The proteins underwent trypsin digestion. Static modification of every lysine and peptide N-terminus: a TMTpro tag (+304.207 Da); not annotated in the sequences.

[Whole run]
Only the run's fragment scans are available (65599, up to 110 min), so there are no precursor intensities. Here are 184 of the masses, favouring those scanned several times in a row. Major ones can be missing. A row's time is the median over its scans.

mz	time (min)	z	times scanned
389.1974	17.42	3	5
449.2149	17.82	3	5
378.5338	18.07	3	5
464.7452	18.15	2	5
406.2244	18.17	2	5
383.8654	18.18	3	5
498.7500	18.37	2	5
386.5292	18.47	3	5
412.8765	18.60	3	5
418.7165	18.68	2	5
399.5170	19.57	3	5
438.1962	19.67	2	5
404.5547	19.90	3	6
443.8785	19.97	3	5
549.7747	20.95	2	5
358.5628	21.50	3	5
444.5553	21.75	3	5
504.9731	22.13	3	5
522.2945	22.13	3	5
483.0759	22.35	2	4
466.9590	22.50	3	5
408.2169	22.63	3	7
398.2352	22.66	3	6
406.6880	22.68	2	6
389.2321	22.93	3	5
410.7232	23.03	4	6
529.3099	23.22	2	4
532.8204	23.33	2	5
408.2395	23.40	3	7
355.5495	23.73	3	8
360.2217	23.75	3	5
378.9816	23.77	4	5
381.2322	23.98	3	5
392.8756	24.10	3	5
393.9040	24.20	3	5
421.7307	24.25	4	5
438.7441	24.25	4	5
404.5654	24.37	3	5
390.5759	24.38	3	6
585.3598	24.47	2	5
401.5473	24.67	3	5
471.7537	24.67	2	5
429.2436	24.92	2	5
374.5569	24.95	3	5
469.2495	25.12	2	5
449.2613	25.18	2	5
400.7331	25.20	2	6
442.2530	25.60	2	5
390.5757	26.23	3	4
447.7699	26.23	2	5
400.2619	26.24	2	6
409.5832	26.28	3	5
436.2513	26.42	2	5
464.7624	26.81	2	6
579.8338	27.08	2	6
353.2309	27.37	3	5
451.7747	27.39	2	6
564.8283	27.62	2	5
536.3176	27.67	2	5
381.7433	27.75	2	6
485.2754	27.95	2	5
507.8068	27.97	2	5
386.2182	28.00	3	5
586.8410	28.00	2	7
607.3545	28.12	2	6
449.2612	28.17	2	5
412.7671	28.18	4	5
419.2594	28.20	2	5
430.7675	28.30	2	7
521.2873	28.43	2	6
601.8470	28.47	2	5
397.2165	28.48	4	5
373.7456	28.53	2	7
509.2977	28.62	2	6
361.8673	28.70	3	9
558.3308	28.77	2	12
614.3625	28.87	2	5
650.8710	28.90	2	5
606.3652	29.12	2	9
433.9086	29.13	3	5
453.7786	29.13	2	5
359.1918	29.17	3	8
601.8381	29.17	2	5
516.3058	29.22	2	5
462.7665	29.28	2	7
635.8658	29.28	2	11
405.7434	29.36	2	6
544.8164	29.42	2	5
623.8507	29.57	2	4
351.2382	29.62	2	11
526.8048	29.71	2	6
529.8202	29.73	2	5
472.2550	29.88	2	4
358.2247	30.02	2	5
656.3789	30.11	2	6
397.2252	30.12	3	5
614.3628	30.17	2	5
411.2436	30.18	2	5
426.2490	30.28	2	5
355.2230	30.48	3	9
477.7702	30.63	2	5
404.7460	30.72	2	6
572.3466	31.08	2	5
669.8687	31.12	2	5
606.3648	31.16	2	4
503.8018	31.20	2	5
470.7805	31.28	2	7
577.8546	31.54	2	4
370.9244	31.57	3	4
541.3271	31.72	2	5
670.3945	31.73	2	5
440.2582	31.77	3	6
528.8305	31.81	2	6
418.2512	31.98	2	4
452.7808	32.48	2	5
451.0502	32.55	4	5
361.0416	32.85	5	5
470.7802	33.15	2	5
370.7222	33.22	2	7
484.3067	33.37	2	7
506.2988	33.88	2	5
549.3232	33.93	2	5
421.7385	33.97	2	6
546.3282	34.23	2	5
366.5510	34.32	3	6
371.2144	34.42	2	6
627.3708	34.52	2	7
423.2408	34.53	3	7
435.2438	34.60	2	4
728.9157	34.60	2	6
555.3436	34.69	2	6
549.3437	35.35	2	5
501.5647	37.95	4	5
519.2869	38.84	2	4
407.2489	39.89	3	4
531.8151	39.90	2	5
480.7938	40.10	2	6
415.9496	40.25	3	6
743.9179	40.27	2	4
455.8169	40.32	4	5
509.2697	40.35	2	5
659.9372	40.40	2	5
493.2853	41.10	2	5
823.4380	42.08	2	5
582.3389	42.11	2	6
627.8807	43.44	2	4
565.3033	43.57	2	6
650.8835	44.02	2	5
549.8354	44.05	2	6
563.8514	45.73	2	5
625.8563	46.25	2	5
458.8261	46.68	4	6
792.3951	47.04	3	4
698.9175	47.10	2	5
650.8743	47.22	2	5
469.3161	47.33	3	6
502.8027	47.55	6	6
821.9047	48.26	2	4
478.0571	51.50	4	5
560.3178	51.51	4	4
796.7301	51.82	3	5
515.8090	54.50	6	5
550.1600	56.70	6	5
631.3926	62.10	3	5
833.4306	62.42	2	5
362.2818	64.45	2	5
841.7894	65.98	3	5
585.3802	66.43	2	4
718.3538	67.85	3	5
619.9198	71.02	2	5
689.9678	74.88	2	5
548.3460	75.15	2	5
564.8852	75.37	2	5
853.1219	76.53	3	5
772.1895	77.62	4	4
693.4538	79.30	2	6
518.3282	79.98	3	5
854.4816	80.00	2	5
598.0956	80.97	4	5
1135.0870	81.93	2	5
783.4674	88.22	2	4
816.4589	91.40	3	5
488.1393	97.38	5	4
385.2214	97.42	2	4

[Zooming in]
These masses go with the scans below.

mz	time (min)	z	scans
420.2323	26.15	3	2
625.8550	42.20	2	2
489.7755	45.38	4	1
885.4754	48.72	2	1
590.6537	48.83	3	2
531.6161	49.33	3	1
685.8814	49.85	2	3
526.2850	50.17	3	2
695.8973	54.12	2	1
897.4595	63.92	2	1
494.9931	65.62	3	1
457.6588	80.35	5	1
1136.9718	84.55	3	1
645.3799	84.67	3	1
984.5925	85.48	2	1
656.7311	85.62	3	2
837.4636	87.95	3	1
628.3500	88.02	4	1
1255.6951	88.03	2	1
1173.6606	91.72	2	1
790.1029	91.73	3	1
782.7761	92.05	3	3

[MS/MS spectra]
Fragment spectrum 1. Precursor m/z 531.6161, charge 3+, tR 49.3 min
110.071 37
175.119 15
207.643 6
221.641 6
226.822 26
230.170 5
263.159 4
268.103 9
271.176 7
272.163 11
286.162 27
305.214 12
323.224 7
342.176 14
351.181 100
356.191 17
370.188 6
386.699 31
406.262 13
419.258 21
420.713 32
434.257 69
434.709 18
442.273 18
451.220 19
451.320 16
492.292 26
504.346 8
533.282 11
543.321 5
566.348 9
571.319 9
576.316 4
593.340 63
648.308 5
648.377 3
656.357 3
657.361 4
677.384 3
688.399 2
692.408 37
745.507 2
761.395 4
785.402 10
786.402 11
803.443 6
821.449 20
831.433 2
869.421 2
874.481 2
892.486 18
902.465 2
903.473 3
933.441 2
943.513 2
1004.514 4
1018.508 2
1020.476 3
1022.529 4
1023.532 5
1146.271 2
Ranked matches: unidentified

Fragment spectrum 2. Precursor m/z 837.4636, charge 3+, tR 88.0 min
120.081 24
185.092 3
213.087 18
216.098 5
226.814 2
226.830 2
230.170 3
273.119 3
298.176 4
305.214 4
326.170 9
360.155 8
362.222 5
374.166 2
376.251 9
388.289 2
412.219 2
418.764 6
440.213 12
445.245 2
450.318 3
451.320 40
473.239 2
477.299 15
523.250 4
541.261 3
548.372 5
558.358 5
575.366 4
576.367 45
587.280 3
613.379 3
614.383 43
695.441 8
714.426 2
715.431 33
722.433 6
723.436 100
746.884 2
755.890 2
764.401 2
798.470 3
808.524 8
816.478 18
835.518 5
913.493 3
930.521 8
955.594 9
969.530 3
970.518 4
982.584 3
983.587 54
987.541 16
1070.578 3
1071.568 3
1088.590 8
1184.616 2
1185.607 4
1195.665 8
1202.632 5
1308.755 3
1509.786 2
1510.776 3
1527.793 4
Ranked matches:
#1 ATVFIFPDLNTGNTTYK, probability 99%
Fragment annotation: Imm-F (120.081), int. PD-CO (185.092), int. PD (213.087), int. NT (216.098), int. NTG (273.119), tag ion (305.214), int. PDL (326.170), int. FPD (360.155), int. TGNT (374.166), b1 (376.251), int. PDLN (440.213), y1 (451.320), int. IFPD (473.239), b2 (477.299), int. PDLNT (541.261), a3 (548.372), b3-H2O (558.358), b3 (576.367), y2 (614.383), a4 (695.441), y3 (715.431), b4 (723.436), y11-NH3++ (755.890), y11++ (764.401), y4-H2O (798.470), y4 (816.478), y5-NH3 (913.493), y5 (930.521), a6 (955.594), y6-H2O (969.530), y6-NH3 (970.518), b6 (983.587), y6 (987.541), y7-H2O (1070.578), y7-NH3 (1071.568), y7 (1088.590), y8-H2O (1184.616), y8-NH3 (1185.607), b8 (1195.665), y8 (1202.632), b9 (1308.755), y11-H2O (1509.786), y11-NH3 (1510.776), y11 (1527.793)

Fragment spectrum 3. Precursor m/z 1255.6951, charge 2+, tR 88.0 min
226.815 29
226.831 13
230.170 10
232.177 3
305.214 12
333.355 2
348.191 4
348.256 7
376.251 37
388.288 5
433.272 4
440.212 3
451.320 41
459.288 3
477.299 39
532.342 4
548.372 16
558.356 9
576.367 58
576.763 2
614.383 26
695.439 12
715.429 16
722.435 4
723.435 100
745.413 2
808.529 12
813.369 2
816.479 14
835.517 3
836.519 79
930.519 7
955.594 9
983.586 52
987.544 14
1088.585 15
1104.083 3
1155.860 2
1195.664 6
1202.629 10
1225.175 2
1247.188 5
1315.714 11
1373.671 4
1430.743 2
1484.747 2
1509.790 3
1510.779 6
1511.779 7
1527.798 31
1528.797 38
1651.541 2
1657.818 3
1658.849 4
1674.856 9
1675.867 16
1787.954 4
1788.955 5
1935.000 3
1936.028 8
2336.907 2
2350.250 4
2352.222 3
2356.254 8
The same neutral mass as scan 2, at another charge and at about the same time. The peaks in common include scan 2's y2, y3, y4, y5, y6, y7, y8 and y11.
Ranked matches:
#1 ATVFIFPDLNTGNTTYK, probability 99%
Fragment annotation: tag ion (305.214), int. TVF (348.191), a1 (348.256), b1 (376.251), int. PDLN (440.212), y1 (451.320), b2-H2O (459.288), b2 (477.299), a3 (548.372), b3-H2O (558.356), b3 (576.367), y2 (614.383), a4 (695.439), y3 (715.429), b4 (723.435), a5 (808.529), y4 (816.479), b5 (836.519), y5 (930.519), a6 (955.594), b6 (983.586), y6 (987.544), y7 (1088.585), b8 (1195.664), y8 (1202.629), precursor-NH3++ (1247.188), y9 (1315.714), y10 (1430.743), y11-H2O (1509.790), y11-NH3 (1510.779), y11-NH3 isotope (1511.779), y11 (1527.798), y11 isotope (1528.797), y12 (1674.856), y12 isotope (1675.867), y13 (1787.954), y13 isotope (1788.955), y14 (1935.000)

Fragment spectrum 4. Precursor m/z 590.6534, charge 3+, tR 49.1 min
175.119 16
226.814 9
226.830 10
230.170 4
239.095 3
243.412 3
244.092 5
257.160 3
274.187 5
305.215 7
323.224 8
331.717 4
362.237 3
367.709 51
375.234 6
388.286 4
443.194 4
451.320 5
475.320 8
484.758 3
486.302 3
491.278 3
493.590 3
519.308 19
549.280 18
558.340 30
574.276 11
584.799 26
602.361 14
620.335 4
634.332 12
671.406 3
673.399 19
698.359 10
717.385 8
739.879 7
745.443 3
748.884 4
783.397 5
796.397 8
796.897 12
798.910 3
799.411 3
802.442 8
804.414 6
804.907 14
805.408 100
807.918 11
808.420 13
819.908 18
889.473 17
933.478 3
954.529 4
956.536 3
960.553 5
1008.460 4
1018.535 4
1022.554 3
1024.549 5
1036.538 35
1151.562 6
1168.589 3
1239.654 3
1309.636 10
Ranked matches:
#1 RSADFSEAVQTVR, probability 99%
Fragment annotation: y1 (175.119), y2-NH3 (257.160), y2 (274.187), tag ion (305.215), b4++ (367.709), y3 (375.234), b6++ (484.758), b7++ (549.280), b8++ (584.799), y5 (602.361), b9++ (634.332), y6 (673.399), b10++ (698.359), b4-NH3 (717.385), b11-H2O++ (739.879), b11++ (748.884), y7 (802.442), y8 (889.473), y9-H2O (1018.535), y9 (1036.538), y10 (1151.562), b8 (1168.589), y12 (1309.636)

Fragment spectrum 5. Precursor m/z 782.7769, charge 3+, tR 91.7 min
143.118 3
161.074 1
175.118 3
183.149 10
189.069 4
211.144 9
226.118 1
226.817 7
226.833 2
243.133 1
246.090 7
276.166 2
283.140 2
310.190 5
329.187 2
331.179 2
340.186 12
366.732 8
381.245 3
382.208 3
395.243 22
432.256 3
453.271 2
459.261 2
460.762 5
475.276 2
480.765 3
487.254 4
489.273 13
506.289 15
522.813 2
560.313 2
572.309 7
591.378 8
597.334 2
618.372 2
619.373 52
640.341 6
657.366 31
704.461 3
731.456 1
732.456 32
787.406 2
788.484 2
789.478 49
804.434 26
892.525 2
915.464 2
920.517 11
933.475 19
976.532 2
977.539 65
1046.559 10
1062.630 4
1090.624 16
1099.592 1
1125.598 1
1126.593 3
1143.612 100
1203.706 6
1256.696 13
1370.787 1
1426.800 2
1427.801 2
Ranked matches:
#1 SNLIGMGILPLEFPQGVTR, probability 99%
Fragment annotation: int. GM-CO (161.074), y1 (175.118), int. LP-CO (183.149), int. GM (189.069), int. LP (211.144), int. PQ (226.118), int. LE (243.133), int. GMG (246.090), y2 (276.166), int. PQG (283.140), y6++ (329.187), int. PLE (340.186), int. PQGV (382.208), y4 (432.256), int. LPLE (453.271), int. PLEF (487.254), b2 (506.289), y5 (560.313), y10++ (572.309), a3 (591.378), b3 (619.373), y6-NH3 (640.341), y6 (657.366), a4 (704.461), b4 (732.456), y7-NH3 (787.406), b5 (789.478), y7 (804.434), a6 (892.525), y8-H2O (915.464), b6 (920.517), y8 (933.475), b7 (977.539), y9 (1046.559), a8 (1062.630), b8 (1090.624), y10-H2O (1125.598), y10-NH3 (1126.593), y10 (1143.612), b9 (1203.706), y11 (1256.696), y13 (1426.800), y13 isotope (1427.801)

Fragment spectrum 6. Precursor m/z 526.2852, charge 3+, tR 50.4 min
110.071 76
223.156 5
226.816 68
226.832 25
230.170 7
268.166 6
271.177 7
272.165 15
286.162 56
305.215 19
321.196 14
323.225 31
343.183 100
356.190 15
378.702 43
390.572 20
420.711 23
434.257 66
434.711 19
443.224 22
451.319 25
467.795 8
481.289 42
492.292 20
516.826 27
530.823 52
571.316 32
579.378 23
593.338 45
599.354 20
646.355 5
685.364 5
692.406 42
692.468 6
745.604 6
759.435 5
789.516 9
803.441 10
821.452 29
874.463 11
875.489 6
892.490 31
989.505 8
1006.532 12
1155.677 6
Ranked matches:
#1 EHNAEVTGFIR, probability 99%
Fragment annotation: Imm-H (110.071), y2-NH3 (271.177), b2++ (286.162), tag ion (305.215), b3++ (343.183), b4++ (378.702), b1 (434.257), b5-NH3++ (434.711), b5++ (443.224), y4 (492.292), b2 (571.316), y5 (593.338), b3 (685.364), y6 (692.406), y7-H2O (803.441), y7 (821.452), y8 (892.490), y9-NH3 (989.505), y9 (1006.532)

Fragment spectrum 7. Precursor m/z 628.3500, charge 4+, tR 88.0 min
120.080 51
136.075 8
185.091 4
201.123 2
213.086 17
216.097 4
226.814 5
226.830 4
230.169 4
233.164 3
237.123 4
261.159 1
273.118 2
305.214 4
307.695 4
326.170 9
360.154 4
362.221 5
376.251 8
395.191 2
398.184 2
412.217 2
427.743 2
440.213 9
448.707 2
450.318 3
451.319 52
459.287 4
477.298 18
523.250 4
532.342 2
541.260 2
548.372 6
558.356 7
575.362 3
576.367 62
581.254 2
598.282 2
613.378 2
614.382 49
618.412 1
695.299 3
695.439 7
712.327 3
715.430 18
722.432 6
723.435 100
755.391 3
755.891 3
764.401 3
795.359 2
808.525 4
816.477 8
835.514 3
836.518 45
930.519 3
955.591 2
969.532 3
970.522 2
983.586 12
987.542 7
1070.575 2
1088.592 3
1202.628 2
The same neutral mass as scan 2, in a different charge state and at about the same time. Shared peaks include scan 2's y2, y3, y4, y5, y6, y7, y8 and y11++.
Ranked matches:
#1 ATVFIFPDLNTGNTTYK, probability 99%
Fragment annotation: Imm-F (120.080), Imm-Y (136.075), int. PD-CO (185.091), int. TV (201.123), int. PD (213.086), int. NT (216.097), int. FI-CO (233.164), int. FI (261.159), int. NTG (273.118), tag ion (305.214), y2++ (307.695), int. PDL (326.170), int. FPD (360.154), b1 (376.251), int. PDLN (440.213), y1 (451.319), b2-H2O (459.287), b2 (477.298), int. PDLNT (541.260), a3 (548.372), b3-H2O (558.356), b3 (576.367), int. PDLNTG (598.282), y2 (614.382), a4 (695.439), y3 (715.430), b4 (723.435), y11-H2O++ (755.391), y11-NH3++ (755.891), y11++ (764.401), a5 (808.525), y4 (816.477), b5 (836.518), y5 (930.519), a6 (955.591), y6-H2O (969.532), y6-NH3 (970.522), b6 (983.586), y6 (987.542), y7-H2O (1070.575), y7 (1088.592), y8 (1202.628)

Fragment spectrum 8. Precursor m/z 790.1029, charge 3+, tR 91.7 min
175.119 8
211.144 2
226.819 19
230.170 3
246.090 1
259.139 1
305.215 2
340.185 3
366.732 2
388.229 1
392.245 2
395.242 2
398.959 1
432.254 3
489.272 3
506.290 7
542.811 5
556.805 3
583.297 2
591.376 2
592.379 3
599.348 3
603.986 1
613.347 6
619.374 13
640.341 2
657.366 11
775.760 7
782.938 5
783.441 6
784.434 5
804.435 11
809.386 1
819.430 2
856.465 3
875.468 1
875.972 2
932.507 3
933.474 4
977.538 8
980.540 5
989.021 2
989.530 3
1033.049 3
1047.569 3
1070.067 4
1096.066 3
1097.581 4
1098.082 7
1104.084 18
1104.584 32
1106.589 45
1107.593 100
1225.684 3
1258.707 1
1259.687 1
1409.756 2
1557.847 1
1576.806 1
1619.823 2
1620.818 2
Against scan 5, the neutral mass is about 21.98 Da heavier. Recurring here: that scan's b2, b3, b7, y1, y4, y6 and y7. Moved by the same mass, divided by the ion's charge: that scan's y10++ to 583.297.
Ranked matches:
#1 SNLIGMGILPLEFPQGVTR plus a sodium ion in place of a proton (+21.982 Da), site not determined, probability 90%
Fragment annotation: y1 (175.119), int. GMG (246.090), y2-NH3 (259.139), tag ion (305.215), b1 (392.245), y4 (432.254), b2 (506.290), y10++ (583.297), a3 (591.376), b3 (619.374), y6-NH3 (640.341), y6 (657.366), precursor-NH3+++ (784.434), y7 (804.435), y16++ (875.468), y16++ isotope (875.972), b7 (977.538), y18++ (989.021), y18++ isotope (989.530), y15-NH3 (1619.823), y15-NH3 isotope (1620.818)

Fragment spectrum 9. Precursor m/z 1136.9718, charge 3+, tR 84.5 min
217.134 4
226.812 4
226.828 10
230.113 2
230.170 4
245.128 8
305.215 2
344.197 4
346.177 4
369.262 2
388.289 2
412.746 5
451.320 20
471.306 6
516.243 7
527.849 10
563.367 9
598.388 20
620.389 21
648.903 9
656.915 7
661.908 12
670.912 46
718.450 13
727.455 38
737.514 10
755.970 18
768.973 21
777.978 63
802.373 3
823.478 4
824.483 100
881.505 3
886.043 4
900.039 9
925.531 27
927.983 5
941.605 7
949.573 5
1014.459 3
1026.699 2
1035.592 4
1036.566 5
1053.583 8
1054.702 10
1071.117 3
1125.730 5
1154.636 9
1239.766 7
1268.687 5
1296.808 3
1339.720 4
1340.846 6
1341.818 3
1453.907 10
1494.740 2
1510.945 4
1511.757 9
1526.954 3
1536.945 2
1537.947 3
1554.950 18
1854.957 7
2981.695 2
Ranked matches:
#1 KGFIANTLTPFVGDANTQTPEFK, probability 99%
Fragment annotation: int. PF-CO (217.134), int. TQ (230.113), int. PF (245.128), tag ion (305.215), int. PFV (344.197), int. TPF (346.177), b1++ (369.262), y4++ (412.746), y1 (451.320), b3++ (471.306), int. PFVGD (516.243), b4++ (527.849), b5++ (563.367), y2 (598.388), b6++ (620.389), b7-H2O++ (661.908), b7++ (670.912), b8-H2O++ (718.450), b8++ (727.455), b1 (737.514), b9-H2O++ (768.973), b9++ (777.978), y4 (824.483), b11++ (900.039), y5 (925.531), y14++ (927.983), b3 (941.605), b12++ (949.573), b14++ (1035.592), y6-NH3 (1036.566), y6 (1053.583), b15++ (1071.117), b5 (1125.730), y7 (1154.636), b6 (1239.766), y8 (1268.687), y9 (1339.720), b8 (1453.907), y11-NH3 (1494.740), y11 (1511.757), a9 (1526.954), b9-H2O (1536.945), b9-H2O isotope (1537.947), b9 (1554.950), y14 (1854.957)

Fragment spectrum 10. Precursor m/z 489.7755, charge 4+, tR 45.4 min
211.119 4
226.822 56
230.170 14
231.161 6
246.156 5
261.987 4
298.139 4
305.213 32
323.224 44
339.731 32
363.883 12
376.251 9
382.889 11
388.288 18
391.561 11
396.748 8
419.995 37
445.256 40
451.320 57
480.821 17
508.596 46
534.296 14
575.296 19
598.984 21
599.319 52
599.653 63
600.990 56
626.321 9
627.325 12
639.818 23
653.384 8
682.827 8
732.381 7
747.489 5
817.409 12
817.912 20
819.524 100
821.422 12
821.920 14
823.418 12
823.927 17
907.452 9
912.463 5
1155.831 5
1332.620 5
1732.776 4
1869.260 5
Ranked matches:
#1 RIEADMEEARK, probability 95%
Fragment annotation: y3+++ (226.822), b1++ (231.161), tag ion (305.213), y3++ (339.731), b5++ (445.256), y1 (451.320), y6++ (534.296), b7++ (575.296), y8++ (627.325), b8++ (639.818)

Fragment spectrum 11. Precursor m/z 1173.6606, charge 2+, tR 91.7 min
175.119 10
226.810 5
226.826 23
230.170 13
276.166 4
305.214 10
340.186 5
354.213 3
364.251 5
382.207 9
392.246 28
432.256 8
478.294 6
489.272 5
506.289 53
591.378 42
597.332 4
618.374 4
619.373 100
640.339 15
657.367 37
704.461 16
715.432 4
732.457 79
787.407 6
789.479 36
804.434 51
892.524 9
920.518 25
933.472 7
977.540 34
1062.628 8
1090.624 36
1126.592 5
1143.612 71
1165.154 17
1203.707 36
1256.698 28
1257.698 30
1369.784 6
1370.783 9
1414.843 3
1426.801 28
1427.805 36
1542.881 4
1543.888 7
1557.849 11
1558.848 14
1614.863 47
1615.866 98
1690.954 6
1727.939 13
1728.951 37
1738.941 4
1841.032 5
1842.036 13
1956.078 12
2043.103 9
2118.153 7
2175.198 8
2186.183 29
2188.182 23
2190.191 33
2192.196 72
The same neutral mass as scan 5, in a different charge state and at about the same time. Shared peaks include that scan's y2, y4, y6, y7, y8, y10, y11 and y13.
Ranked matches:
#1 SNLIGMGILPLEFPQGVTR, probability 99%
Fragment annotation: y1 (175.119), y2 (276.166), tag ion (305.214), int. PLE (340.186), a1 (364.251), int. PQGV (382.207), b1 (392.246), y4 (432.256), a2 (478.294), b2 (506.289), a3 (591.378), b3 (619.373), y6-NH3 (640.339), y6 (657.367), a4 (704.461), b4-NH3 (715.432), b4 (732.457), y7-NH3 (787.407), b5 (789.479), y7 (804.434), a6 (892.524), b6 (920.518), y8 (933.472), b7 (977.540), a8 (1062.628), b8 (1090.624), y10-NH3 (1126.592), y10 (1143.612), precursor-NH3++ (1165.154), b9 (1203.707), y11 (1256.698), y11 isotope (1257.698), y12 (1369.784), y12 isotope (1370.783), y13 (1426.801), y13 isotope (1427.805), b12 (1542.881), b12 isotope (1543.888), y14 (1557.849), y14 isotope (1558.848), y15 (1614.863), y16 (1727.939), y17 (1841.032)

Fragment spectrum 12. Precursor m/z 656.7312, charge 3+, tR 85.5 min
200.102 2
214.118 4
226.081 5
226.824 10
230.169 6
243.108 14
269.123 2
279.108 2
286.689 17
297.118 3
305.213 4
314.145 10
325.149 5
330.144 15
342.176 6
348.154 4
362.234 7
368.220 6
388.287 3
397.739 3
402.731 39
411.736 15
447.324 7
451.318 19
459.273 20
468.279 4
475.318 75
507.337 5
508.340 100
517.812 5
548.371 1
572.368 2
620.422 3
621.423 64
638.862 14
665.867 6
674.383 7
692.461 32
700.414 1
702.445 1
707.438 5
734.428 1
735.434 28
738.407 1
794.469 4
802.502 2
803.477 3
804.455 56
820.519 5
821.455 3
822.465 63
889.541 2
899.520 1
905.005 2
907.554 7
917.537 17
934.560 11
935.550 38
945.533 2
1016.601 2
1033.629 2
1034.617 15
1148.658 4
Ranked matches:
#1 GLPYSIVNQALGK, probability 99%
Fragment annotation: int. QA (200.102), int. VN (214.118), int. NQ (243.108), tag ion (305.213), int. NQA (314.145), int. PYS-H2O (330.144), int. VNQ (342.176), int. PYS (348.154), b1 (362.234), a2 (447.324), y1 (451.318), y6-NH3++ (459.273), b2 (475.318), y2 (508.340), b3 (572.368), y3 (621.423), y4 (692.461), a4 (707.438), b4 (735.434), a5 (794.469), b5-H2O (804.455), y5 (820.519), b5 (822.465), a6 (907.554), b6-H2O (917.537), y6 (934.560), b6 (935.550), b7-H2O (1016.601), y7 (1033.629), b7 (1034.617), b8 (1148.658)

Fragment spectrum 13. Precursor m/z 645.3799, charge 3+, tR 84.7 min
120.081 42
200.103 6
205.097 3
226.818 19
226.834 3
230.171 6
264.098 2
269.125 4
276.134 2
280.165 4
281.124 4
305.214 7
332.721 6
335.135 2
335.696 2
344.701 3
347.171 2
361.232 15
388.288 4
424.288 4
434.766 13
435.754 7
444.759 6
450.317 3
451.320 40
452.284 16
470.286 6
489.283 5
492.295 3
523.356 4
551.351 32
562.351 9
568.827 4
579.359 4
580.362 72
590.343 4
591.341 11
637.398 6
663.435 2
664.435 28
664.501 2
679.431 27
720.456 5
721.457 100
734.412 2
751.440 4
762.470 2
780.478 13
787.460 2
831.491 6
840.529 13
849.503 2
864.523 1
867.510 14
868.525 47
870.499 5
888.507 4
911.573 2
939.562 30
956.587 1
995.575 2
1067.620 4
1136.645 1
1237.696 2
Ranked matches:
#1 FVLGFAQSTVEK, probability 99%
Fragment annotation: Imm-F (120.081), int. AQ (200.103), int. GF (205.097), int. GFA (276.134), tag ion (305.214), int. FAQ (347.171), a1 (424.288), y1 (451.320), b1 (452.284), y6-H2O++ (489.283), a2 (523.356), b2 (551.351), y2-H2O (562.351), y2 (580.362), b3 (664.435), y3 (679.431), b4 (721.457), y4-H2O (762.470), y4 (780.478), a5 (840.529), y5-H2O (849.503), y5 (867.510), b5 (868.525), a6 (911.573), b6 (939.562), y6 (995.575), b7 (1067.620), b8-H2O (1136.645), b9-H2O (1237.696)

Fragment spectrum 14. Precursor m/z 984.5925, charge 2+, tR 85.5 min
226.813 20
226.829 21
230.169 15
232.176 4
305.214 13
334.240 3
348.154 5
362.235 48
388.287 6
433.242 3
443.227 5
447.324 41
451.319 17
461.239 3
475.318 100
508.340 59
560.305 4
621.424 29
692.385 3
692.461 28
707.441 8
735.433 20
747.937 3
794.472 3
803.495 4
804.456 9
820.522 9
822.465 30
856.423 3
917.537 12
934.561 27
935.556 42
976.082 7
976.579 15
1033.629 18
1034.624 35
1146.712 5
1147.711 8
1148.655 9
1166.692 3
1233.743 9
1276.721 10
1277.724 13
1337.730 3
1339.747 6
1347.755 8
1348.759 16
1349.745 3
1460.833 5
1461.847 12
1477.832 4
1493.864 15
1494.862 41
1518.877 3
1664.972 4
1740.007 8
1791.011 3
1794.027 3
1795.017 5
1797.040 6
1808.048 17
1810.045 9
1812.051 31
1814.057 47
The same neutral mass as scan 12, at another charge and at about the same time. Shared peaks include scan 12's b8, y1, y2, y3, y4, y5, y6 and y7.
Ranked matches:
#1 GLPYSIVNQALGK, probability 99%
Fragment annotation: tag ion (305.214), a1 (334.240), int. PYS (348.154), b1 (362.235), a2 (447.324), y1 (451.319), int. LPYS (461.239), b2 (475.318), y2 (508.340), int. PYSIV (560.305), y3 (621.424), y4 (692.461), a4 (707.441), b4 (735.433), a5 (794.472), y5-NH3 (803.495), b5-H2O (804.456), y5 (820.522), b5 (822.465), b6-H2O (917.537), y6 (934.561), b6 (935.556), precursor-NH3++ (976.082), precursor-NH3++ isotope (976.579), y7 (1033.629), b7 (1034.624), y8 (1146.712), b8 (1148.655), y9 (1233.743), b9 (1276.721), b9 isotope (1277.724), b10 (1347.755), b11 (1460.833), y11 (1493.864)

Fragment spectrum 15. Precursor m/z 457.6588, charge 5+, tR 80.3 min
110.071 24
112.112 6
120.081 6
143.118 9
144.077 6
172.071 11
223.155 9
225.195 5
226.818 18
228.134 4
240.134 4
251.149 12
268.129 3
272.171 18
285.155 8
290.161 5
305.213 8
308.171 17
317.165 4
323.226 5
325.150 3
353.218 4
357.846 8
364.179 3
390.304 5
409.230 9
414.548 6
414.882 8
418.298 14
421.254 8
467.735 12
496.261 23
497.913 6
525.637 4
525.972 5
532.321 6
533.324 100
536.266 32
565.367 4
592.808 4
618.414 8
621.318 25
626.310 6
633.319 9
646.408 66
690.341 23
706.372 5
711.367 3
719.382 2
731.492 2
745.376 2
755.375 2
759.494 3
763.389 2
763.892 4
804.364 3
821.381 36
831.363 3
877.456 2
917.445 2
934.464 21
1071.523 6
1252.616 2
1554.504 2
Ranked matches:
#1 LDLINGIGIHLMGHSHPR, probability 99%
Fragment annotation: Imm-H (110.071), int. NG-CO (144.077), int. NG (172.071), int. IH-CO (223.155), int. IN (228.134), int. IH (251.149), y2 (272.171), int. ING (285.155), tag ion (305.213), int. GIH (308.171), y5++ (317.165), y9+++ (357.846), a1 (390.304), y3 (409.230), y11+++ (414.548), y11+++ isotope (414.882), b1 (418.298), int. IGIH (421.254), y8++ (467.735), y4 (496.261), b2 (533.324), y9++ (536.266), y10++ (592.808), a3 (618.414), y11++ (621.318), y5 (633.319), b3 (646.408), y6 (690.341), y13++ (706.372), a4 (731.492), b4 (759.494), y14++ (763.389), y7 (821.381), y8-NH3 (917.445), y8 (934.464), y9 (1071.523)

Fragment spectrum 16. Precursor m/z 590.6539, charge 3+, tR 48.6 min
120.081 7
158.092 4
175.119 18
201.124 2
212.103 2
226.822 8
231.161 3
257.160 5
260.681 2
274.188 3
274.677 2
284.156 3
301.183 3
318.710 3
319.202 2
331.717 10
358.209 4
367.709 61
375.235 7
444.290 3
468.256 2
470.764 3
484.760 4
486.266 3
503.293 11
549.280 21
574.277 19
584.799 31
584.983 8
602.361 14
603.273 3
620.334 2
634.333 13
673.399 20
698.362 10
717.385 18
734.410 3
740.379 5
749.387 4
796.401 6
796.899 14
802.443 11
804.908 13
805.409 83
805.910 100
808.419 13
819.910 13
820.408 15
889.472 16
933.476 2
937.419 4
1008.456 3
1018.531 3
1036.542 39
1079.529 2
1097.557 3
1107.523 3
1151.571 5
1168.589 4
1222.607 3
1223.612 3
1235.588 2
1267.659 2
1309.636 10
Same precursor as scan 4 and at about the same time. Shared peaks include scan 4's y3, y5, y6, y7, y8, y9, y10 and y12.
Ranked matches:
#1 RSADFSEAVQTVR, probability 99%
Fragment annotation: Imm-F (120.081), y1-NH3 (158.092), y1 (175.119), int. TV (201.124), b1++ (231.161), y2-NH3 (257.160), y2 (274.188), b2++ (274.677), y3-NH3 (358.209), b4++ (367.709), y3 (375.235), b6++ (484.760), y4-NH3 (486.266), y4 (503.293), b7++ (549.280), b8++ (584.799), precursor-NH3+++ (584.983), y5 (602.361), b9++ (634.333), y6 (673.399), b10++ (698.362), b4-NH3 (717.385), b4 (734.410), b11-NH3++ (740.379), y7 (802.443), y8 (889.472), y9-H2O (1018.531), y9 (1036.542), b7 (1097.557), y10 (1151.571), b8 (1168.589), y11 (1222.607), y11 isotope (1223.612), b9 (1267.659), y12 (1309.636)

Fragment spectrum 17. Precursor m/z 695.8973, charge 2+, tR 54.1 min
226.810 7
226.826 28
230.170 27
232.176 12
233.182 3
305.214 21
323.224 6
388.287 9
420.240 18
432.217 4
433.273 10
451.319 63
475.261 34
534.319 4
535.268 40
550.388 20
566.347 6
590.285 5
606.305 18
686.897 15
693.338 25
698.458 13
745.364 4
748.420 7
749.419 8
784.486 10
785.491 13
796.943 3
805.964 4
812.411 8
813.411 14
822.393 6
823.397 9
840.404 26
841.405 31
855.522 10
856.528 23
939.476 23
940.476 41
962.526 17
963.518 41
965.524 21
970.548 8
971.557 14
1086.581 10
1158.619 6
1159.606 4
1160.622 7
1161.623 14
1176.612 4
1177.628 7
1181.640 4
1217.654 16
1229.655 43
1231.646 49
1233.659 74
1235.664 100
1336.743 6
Ranked matches:
#1 DDASFVK via the M+1 peak, probability 99%
Fragment annotation: tag ion (305.214), b1 (420.240), y1 (451.319), b2 (535.268), y2 (550.388), b3 (606.305), b4 (693.338), y4 (784.486), y4 isotope (785.491), a5 (812.411), a5 isotope (813.411), b5-H2O (822.393), b5-H2O isotope (823.397), b5 (840.404), b5 isotope (841.405), y5 (855.522), y5 isotope (856.528), b6 (939.476), b6 isotope (940.476), y6 (970.548), y6 isotope (971.557)

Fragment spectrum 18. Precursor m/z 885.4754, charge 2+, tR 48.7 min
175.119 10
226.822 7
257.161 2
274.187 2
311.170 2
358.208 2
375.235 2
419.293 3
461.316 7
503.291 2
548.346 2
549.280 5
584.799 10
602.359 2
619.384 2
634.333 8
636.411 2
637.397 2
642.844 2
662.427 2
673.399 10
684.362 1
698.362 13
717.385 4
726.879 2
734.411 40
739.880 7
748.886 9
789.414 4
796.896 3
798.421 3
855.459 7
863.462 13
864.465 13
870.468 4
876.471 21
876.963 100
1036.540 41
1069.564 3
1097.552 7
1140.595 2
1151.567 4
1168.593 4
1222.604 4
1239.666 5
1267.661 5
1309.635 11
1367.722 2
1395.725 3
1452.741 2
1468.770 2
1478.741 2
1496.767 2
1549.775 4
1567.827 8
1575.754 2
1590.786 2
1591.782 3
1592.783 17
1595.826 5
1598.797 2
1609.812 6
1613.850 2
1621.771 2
Same neutral mass as scan 4, in a different charge state and at about the same time. Shared peaks include that scan's y1, y2, y3, y5, y6, y9, y10 and y12.
Ranked matches:
#1 RSADFSEAVQTVR, probability 99%
Fragment annotation: y1 (175.119), y2-NH3 (257.161), y2 (274.187), y3-NH3 (358.208), y3 (375.235), b1 (461.316), y4 (503.291), b2 (548.346), b7++ (549.280), b8++ (584.799), y5 (602.359), b3 (619.384), b9++ (634.333), y6 (673.399), b10++ (698.362), b4-NH3 (717.385), b4 (734.411), b11-H2O++ (739.880), b11++ (748.886), b12-H2O++ (789.414), b12++ (798.421), b5-H2O (863.462), b5-H2O isotope (864.465), precursor-H2O++ (876.471), precursor-NH3++ (876.963), y9 (1036.540), a7 (1069.564), b7 (1097.552), a8 (1140.595), y10 (1151.567), b8 (1168.593), y11 (1222.604), a9 (1239.666), b9 (1267.661), y12 (1309.635), a10 (1367.722), b10 (1395.725), a11 (1468.770), b11-H2O (1478.741), b11 (1496.767), b12 (1595.826)

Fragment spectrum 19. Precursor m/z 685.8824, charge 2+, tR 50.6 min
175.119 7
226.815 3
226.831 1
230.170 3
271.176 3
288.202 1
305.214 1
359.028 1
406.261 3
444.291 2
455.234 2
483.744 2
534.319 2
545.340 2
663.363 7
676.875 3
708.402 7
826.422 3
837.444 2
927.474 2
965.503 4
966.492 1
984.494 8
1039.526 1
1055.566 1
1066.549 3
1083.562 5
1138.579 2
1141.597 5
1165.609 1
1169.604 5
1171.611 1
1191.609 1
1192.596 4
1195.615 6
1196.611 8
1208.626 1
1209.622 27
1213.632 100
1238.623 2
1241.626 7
Ranked matches:
#1 TQEYTGVLR, probability 99%
Fragment annotation: y1 (175.119), y2-NH3 (271.176), y2 (288.202), tag ion (305.214), b1 (406.261), y4 (444.291), b2 (534.319), y5 (545.340), b3 (663.363), precursor-H2O++ (676.875), y6 (708.402), b4 (826.422), y7 (837.444), b5 (927.474), y8 (965.503), b6 (984.494), a7 (1055.566), b7 (1083.562)

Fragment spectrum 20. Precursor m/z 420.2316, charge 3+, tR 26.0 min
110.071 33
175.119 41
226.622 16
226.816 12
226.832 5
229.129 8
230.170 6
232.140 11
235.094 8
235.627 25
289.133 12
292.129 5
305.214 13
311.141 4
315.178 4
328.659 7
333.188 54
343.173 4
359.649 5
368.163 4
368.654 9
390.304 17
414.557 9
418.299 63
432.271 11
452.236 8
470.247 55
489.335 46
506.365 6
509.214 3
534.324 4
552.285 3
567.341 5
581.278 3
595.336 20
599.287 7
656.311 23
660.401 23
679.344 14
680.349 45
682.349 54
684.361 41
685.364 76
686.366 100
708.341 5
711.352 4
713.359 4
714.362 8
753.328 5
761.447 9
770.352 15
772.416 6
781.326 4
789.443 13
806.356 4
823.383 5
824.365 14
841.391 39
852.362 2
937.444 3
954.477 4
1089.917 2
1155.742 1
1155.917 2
Ranked matches:
#1 IANGEHTGR, probability 99%
Fragment annotation: Imm-H (110.071), y1 (175.119), y4-H2O++ (226.622), y2 (232.140), y4++ (235.627), tag ion (305.214), y3-H2O (315.178), y6++ (328.659), y3 (333.188), a1 (390.304), precursor-NH3+++ (414.557), b1 (418.299), y4-H2O (452.236), y4 (470.247), b2 (489.335), y5-H2O (581.278), y5 (599.287), y6 (656.311), b4 (660.401), y7-NH3 (753.328), a5 (761.447), y7 (770.352), b5-NH3 (772.416), b5 (789.443), y8-H2O (823.383), y8-NH3 (824.365), y8 (841.391)

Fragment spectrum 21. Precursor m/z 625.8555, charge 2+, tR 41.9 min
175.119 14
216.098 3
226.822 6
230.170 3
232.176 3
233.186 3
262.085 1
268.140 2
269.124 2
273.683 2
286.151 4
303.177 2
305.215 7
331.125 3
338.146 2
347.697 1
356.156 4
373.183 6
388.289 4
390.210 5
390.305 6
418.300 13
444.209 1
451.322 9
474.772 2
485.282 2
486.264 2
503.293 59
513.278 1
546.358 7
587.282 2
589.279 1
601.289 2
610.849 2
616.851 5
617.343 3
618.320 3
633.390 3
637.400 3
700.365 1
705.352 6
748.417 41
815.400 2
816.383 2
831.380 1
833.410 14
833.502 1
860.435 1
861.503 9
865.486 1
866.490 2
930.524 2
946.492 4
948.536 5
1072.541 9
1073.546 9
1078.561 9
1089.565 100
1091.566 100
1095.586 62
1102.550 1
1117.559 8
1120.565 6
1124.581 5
Ranked matches:
#1 IQSDISQR, probability 99%
Fragment annotation: y1 (175.119), y2-NH3 (286.151), y2 (303.177), tag ion (305.215), int. QSD (331.125), y3-NH3 (373.183), y3 (390.210), a1 (390.305), b1 (418.300), int. QSDI (444.209), y4-H2O (485.282), y4-NH3 (486.264), y4 (503.293), b2 (546.358), y5-NH3 (601.289), precursor-H2O++ (616.851), precursor-NH3++ (617.343), y5 (618.320), b3 (633.390), y6 (705.352), b4 (748.417), y7-H2O (815.400), y7-NH3 (816.383), y7 (833.410), a5 (833.502), b5 (861.503), b6-H2O (930.524), b6 (948.536)

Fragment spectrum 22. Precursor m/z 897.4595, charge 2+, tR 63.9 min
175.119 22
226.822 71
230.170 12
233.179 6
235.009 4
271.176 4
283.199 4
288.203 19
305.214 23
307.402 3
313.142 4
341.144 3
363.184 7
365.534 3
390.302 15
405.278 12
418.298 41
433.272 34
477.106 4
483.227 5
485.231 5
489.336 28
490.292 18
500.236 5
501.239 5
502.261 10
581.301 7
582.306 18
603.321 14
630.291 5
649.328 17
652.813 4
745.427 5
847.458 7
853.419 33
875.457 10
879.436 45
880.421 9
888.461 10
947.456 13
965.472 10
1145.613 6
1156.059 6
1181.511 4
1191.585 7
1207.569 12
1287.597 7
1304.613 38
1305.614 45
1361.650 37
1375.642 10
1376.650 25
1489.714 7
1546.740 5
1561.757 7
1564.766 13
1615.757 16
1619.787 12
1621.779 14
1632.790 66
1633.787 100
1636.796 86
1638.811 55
Ranked matches:
#1 QGPPYGGTEWELR, probability 95%
Fragment annotation: y1 (175.119), y2-NH3 (271.176), y2 (288.203), tag ion (305.214), a1 (405.278), b1 (433.272), b2 (490.292), y4 (603.321), y11++ (652.813), b5 (847.458), precursor-H2O++ (888.461), y8 (947.456), b9 (1191.585), y10 (1207.569), y11-NH3 (1287.597), y11 (1304.613), y11 isotope (1305.614), y12 (1361.650), b12 (1619.787)

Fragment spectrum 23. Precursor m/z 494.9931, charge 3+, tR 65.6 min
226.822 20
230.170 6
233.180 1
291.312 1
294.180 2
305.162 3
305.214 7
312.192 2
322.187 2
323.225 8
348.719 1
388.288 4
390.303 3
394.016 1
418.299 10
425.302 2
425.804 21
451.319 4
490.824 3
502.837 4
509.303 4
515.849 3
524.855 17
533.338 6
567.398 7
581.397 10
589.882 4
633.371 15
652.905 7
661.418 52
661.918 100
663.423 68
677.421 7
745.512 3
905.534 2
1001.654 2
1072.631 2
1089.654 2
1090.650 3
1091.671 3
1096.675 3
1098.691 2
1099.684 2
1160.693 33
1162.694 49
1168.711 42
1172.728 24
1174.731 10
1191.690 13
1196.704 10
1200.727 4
Ranked matches:
#1 LKPTLFR, probability 50%
#2 something else, probability 50%
Fragment annotation: y2-NH3 (305.162), tag ion (305.214), y2 (322.187), a1 (390.303), b1 (418.299), b2++ (425.804), b4-H2O++ (515.849), b4++ (524.855), y6++ (533.338), b5++ (581.397), y5 (633.371)

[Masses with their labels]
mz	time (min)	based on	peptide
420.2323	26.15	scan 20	IANGEHTGR
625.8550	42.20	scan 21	IQSDISQR
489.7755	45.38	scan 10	RIEADMEEARK
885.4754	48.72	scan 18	RSADFSEAVQTVR
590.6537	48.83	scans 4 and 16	RSADFSEAVQTVR
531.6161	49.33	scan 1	unassigned
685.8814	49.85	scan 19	TQEYTGVLR
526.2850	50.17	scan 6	EHNAEVTGFIR
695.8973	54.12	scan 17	DDASFVK via the M+1 peak
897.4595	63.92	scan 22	QGPPYGGTEWELR
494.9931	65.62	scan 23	LKPTLFR (only a guess)
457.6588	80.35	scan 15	LDLINGIGIHLMGHSHPR
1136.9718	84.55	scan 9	KGFIANTLTPFVGDANTQTPEFK
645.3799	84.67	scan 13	FVLGFAQSTVEK
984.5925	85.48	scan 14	GLPYSIVNQALGK
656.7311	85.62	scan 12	GLPYSIVNQALGK
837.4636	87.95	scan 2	ATVFIFPDLNTGNTTYK
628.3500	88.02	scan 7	ATVFIFPDLNTGNTTYK
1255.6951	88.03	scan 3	ATVFIFPDLNTGNTTYK
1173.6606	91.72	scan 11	SNLIGMGILPLEFPQGVTR
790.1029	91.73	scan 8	SNLIGMGILPLEFPQGVTR and a sodium ion in place of a proton (+21.982 Da), position not fixed by the fragments
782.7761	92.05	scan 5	SNLIGMGILPLEFPQGVTR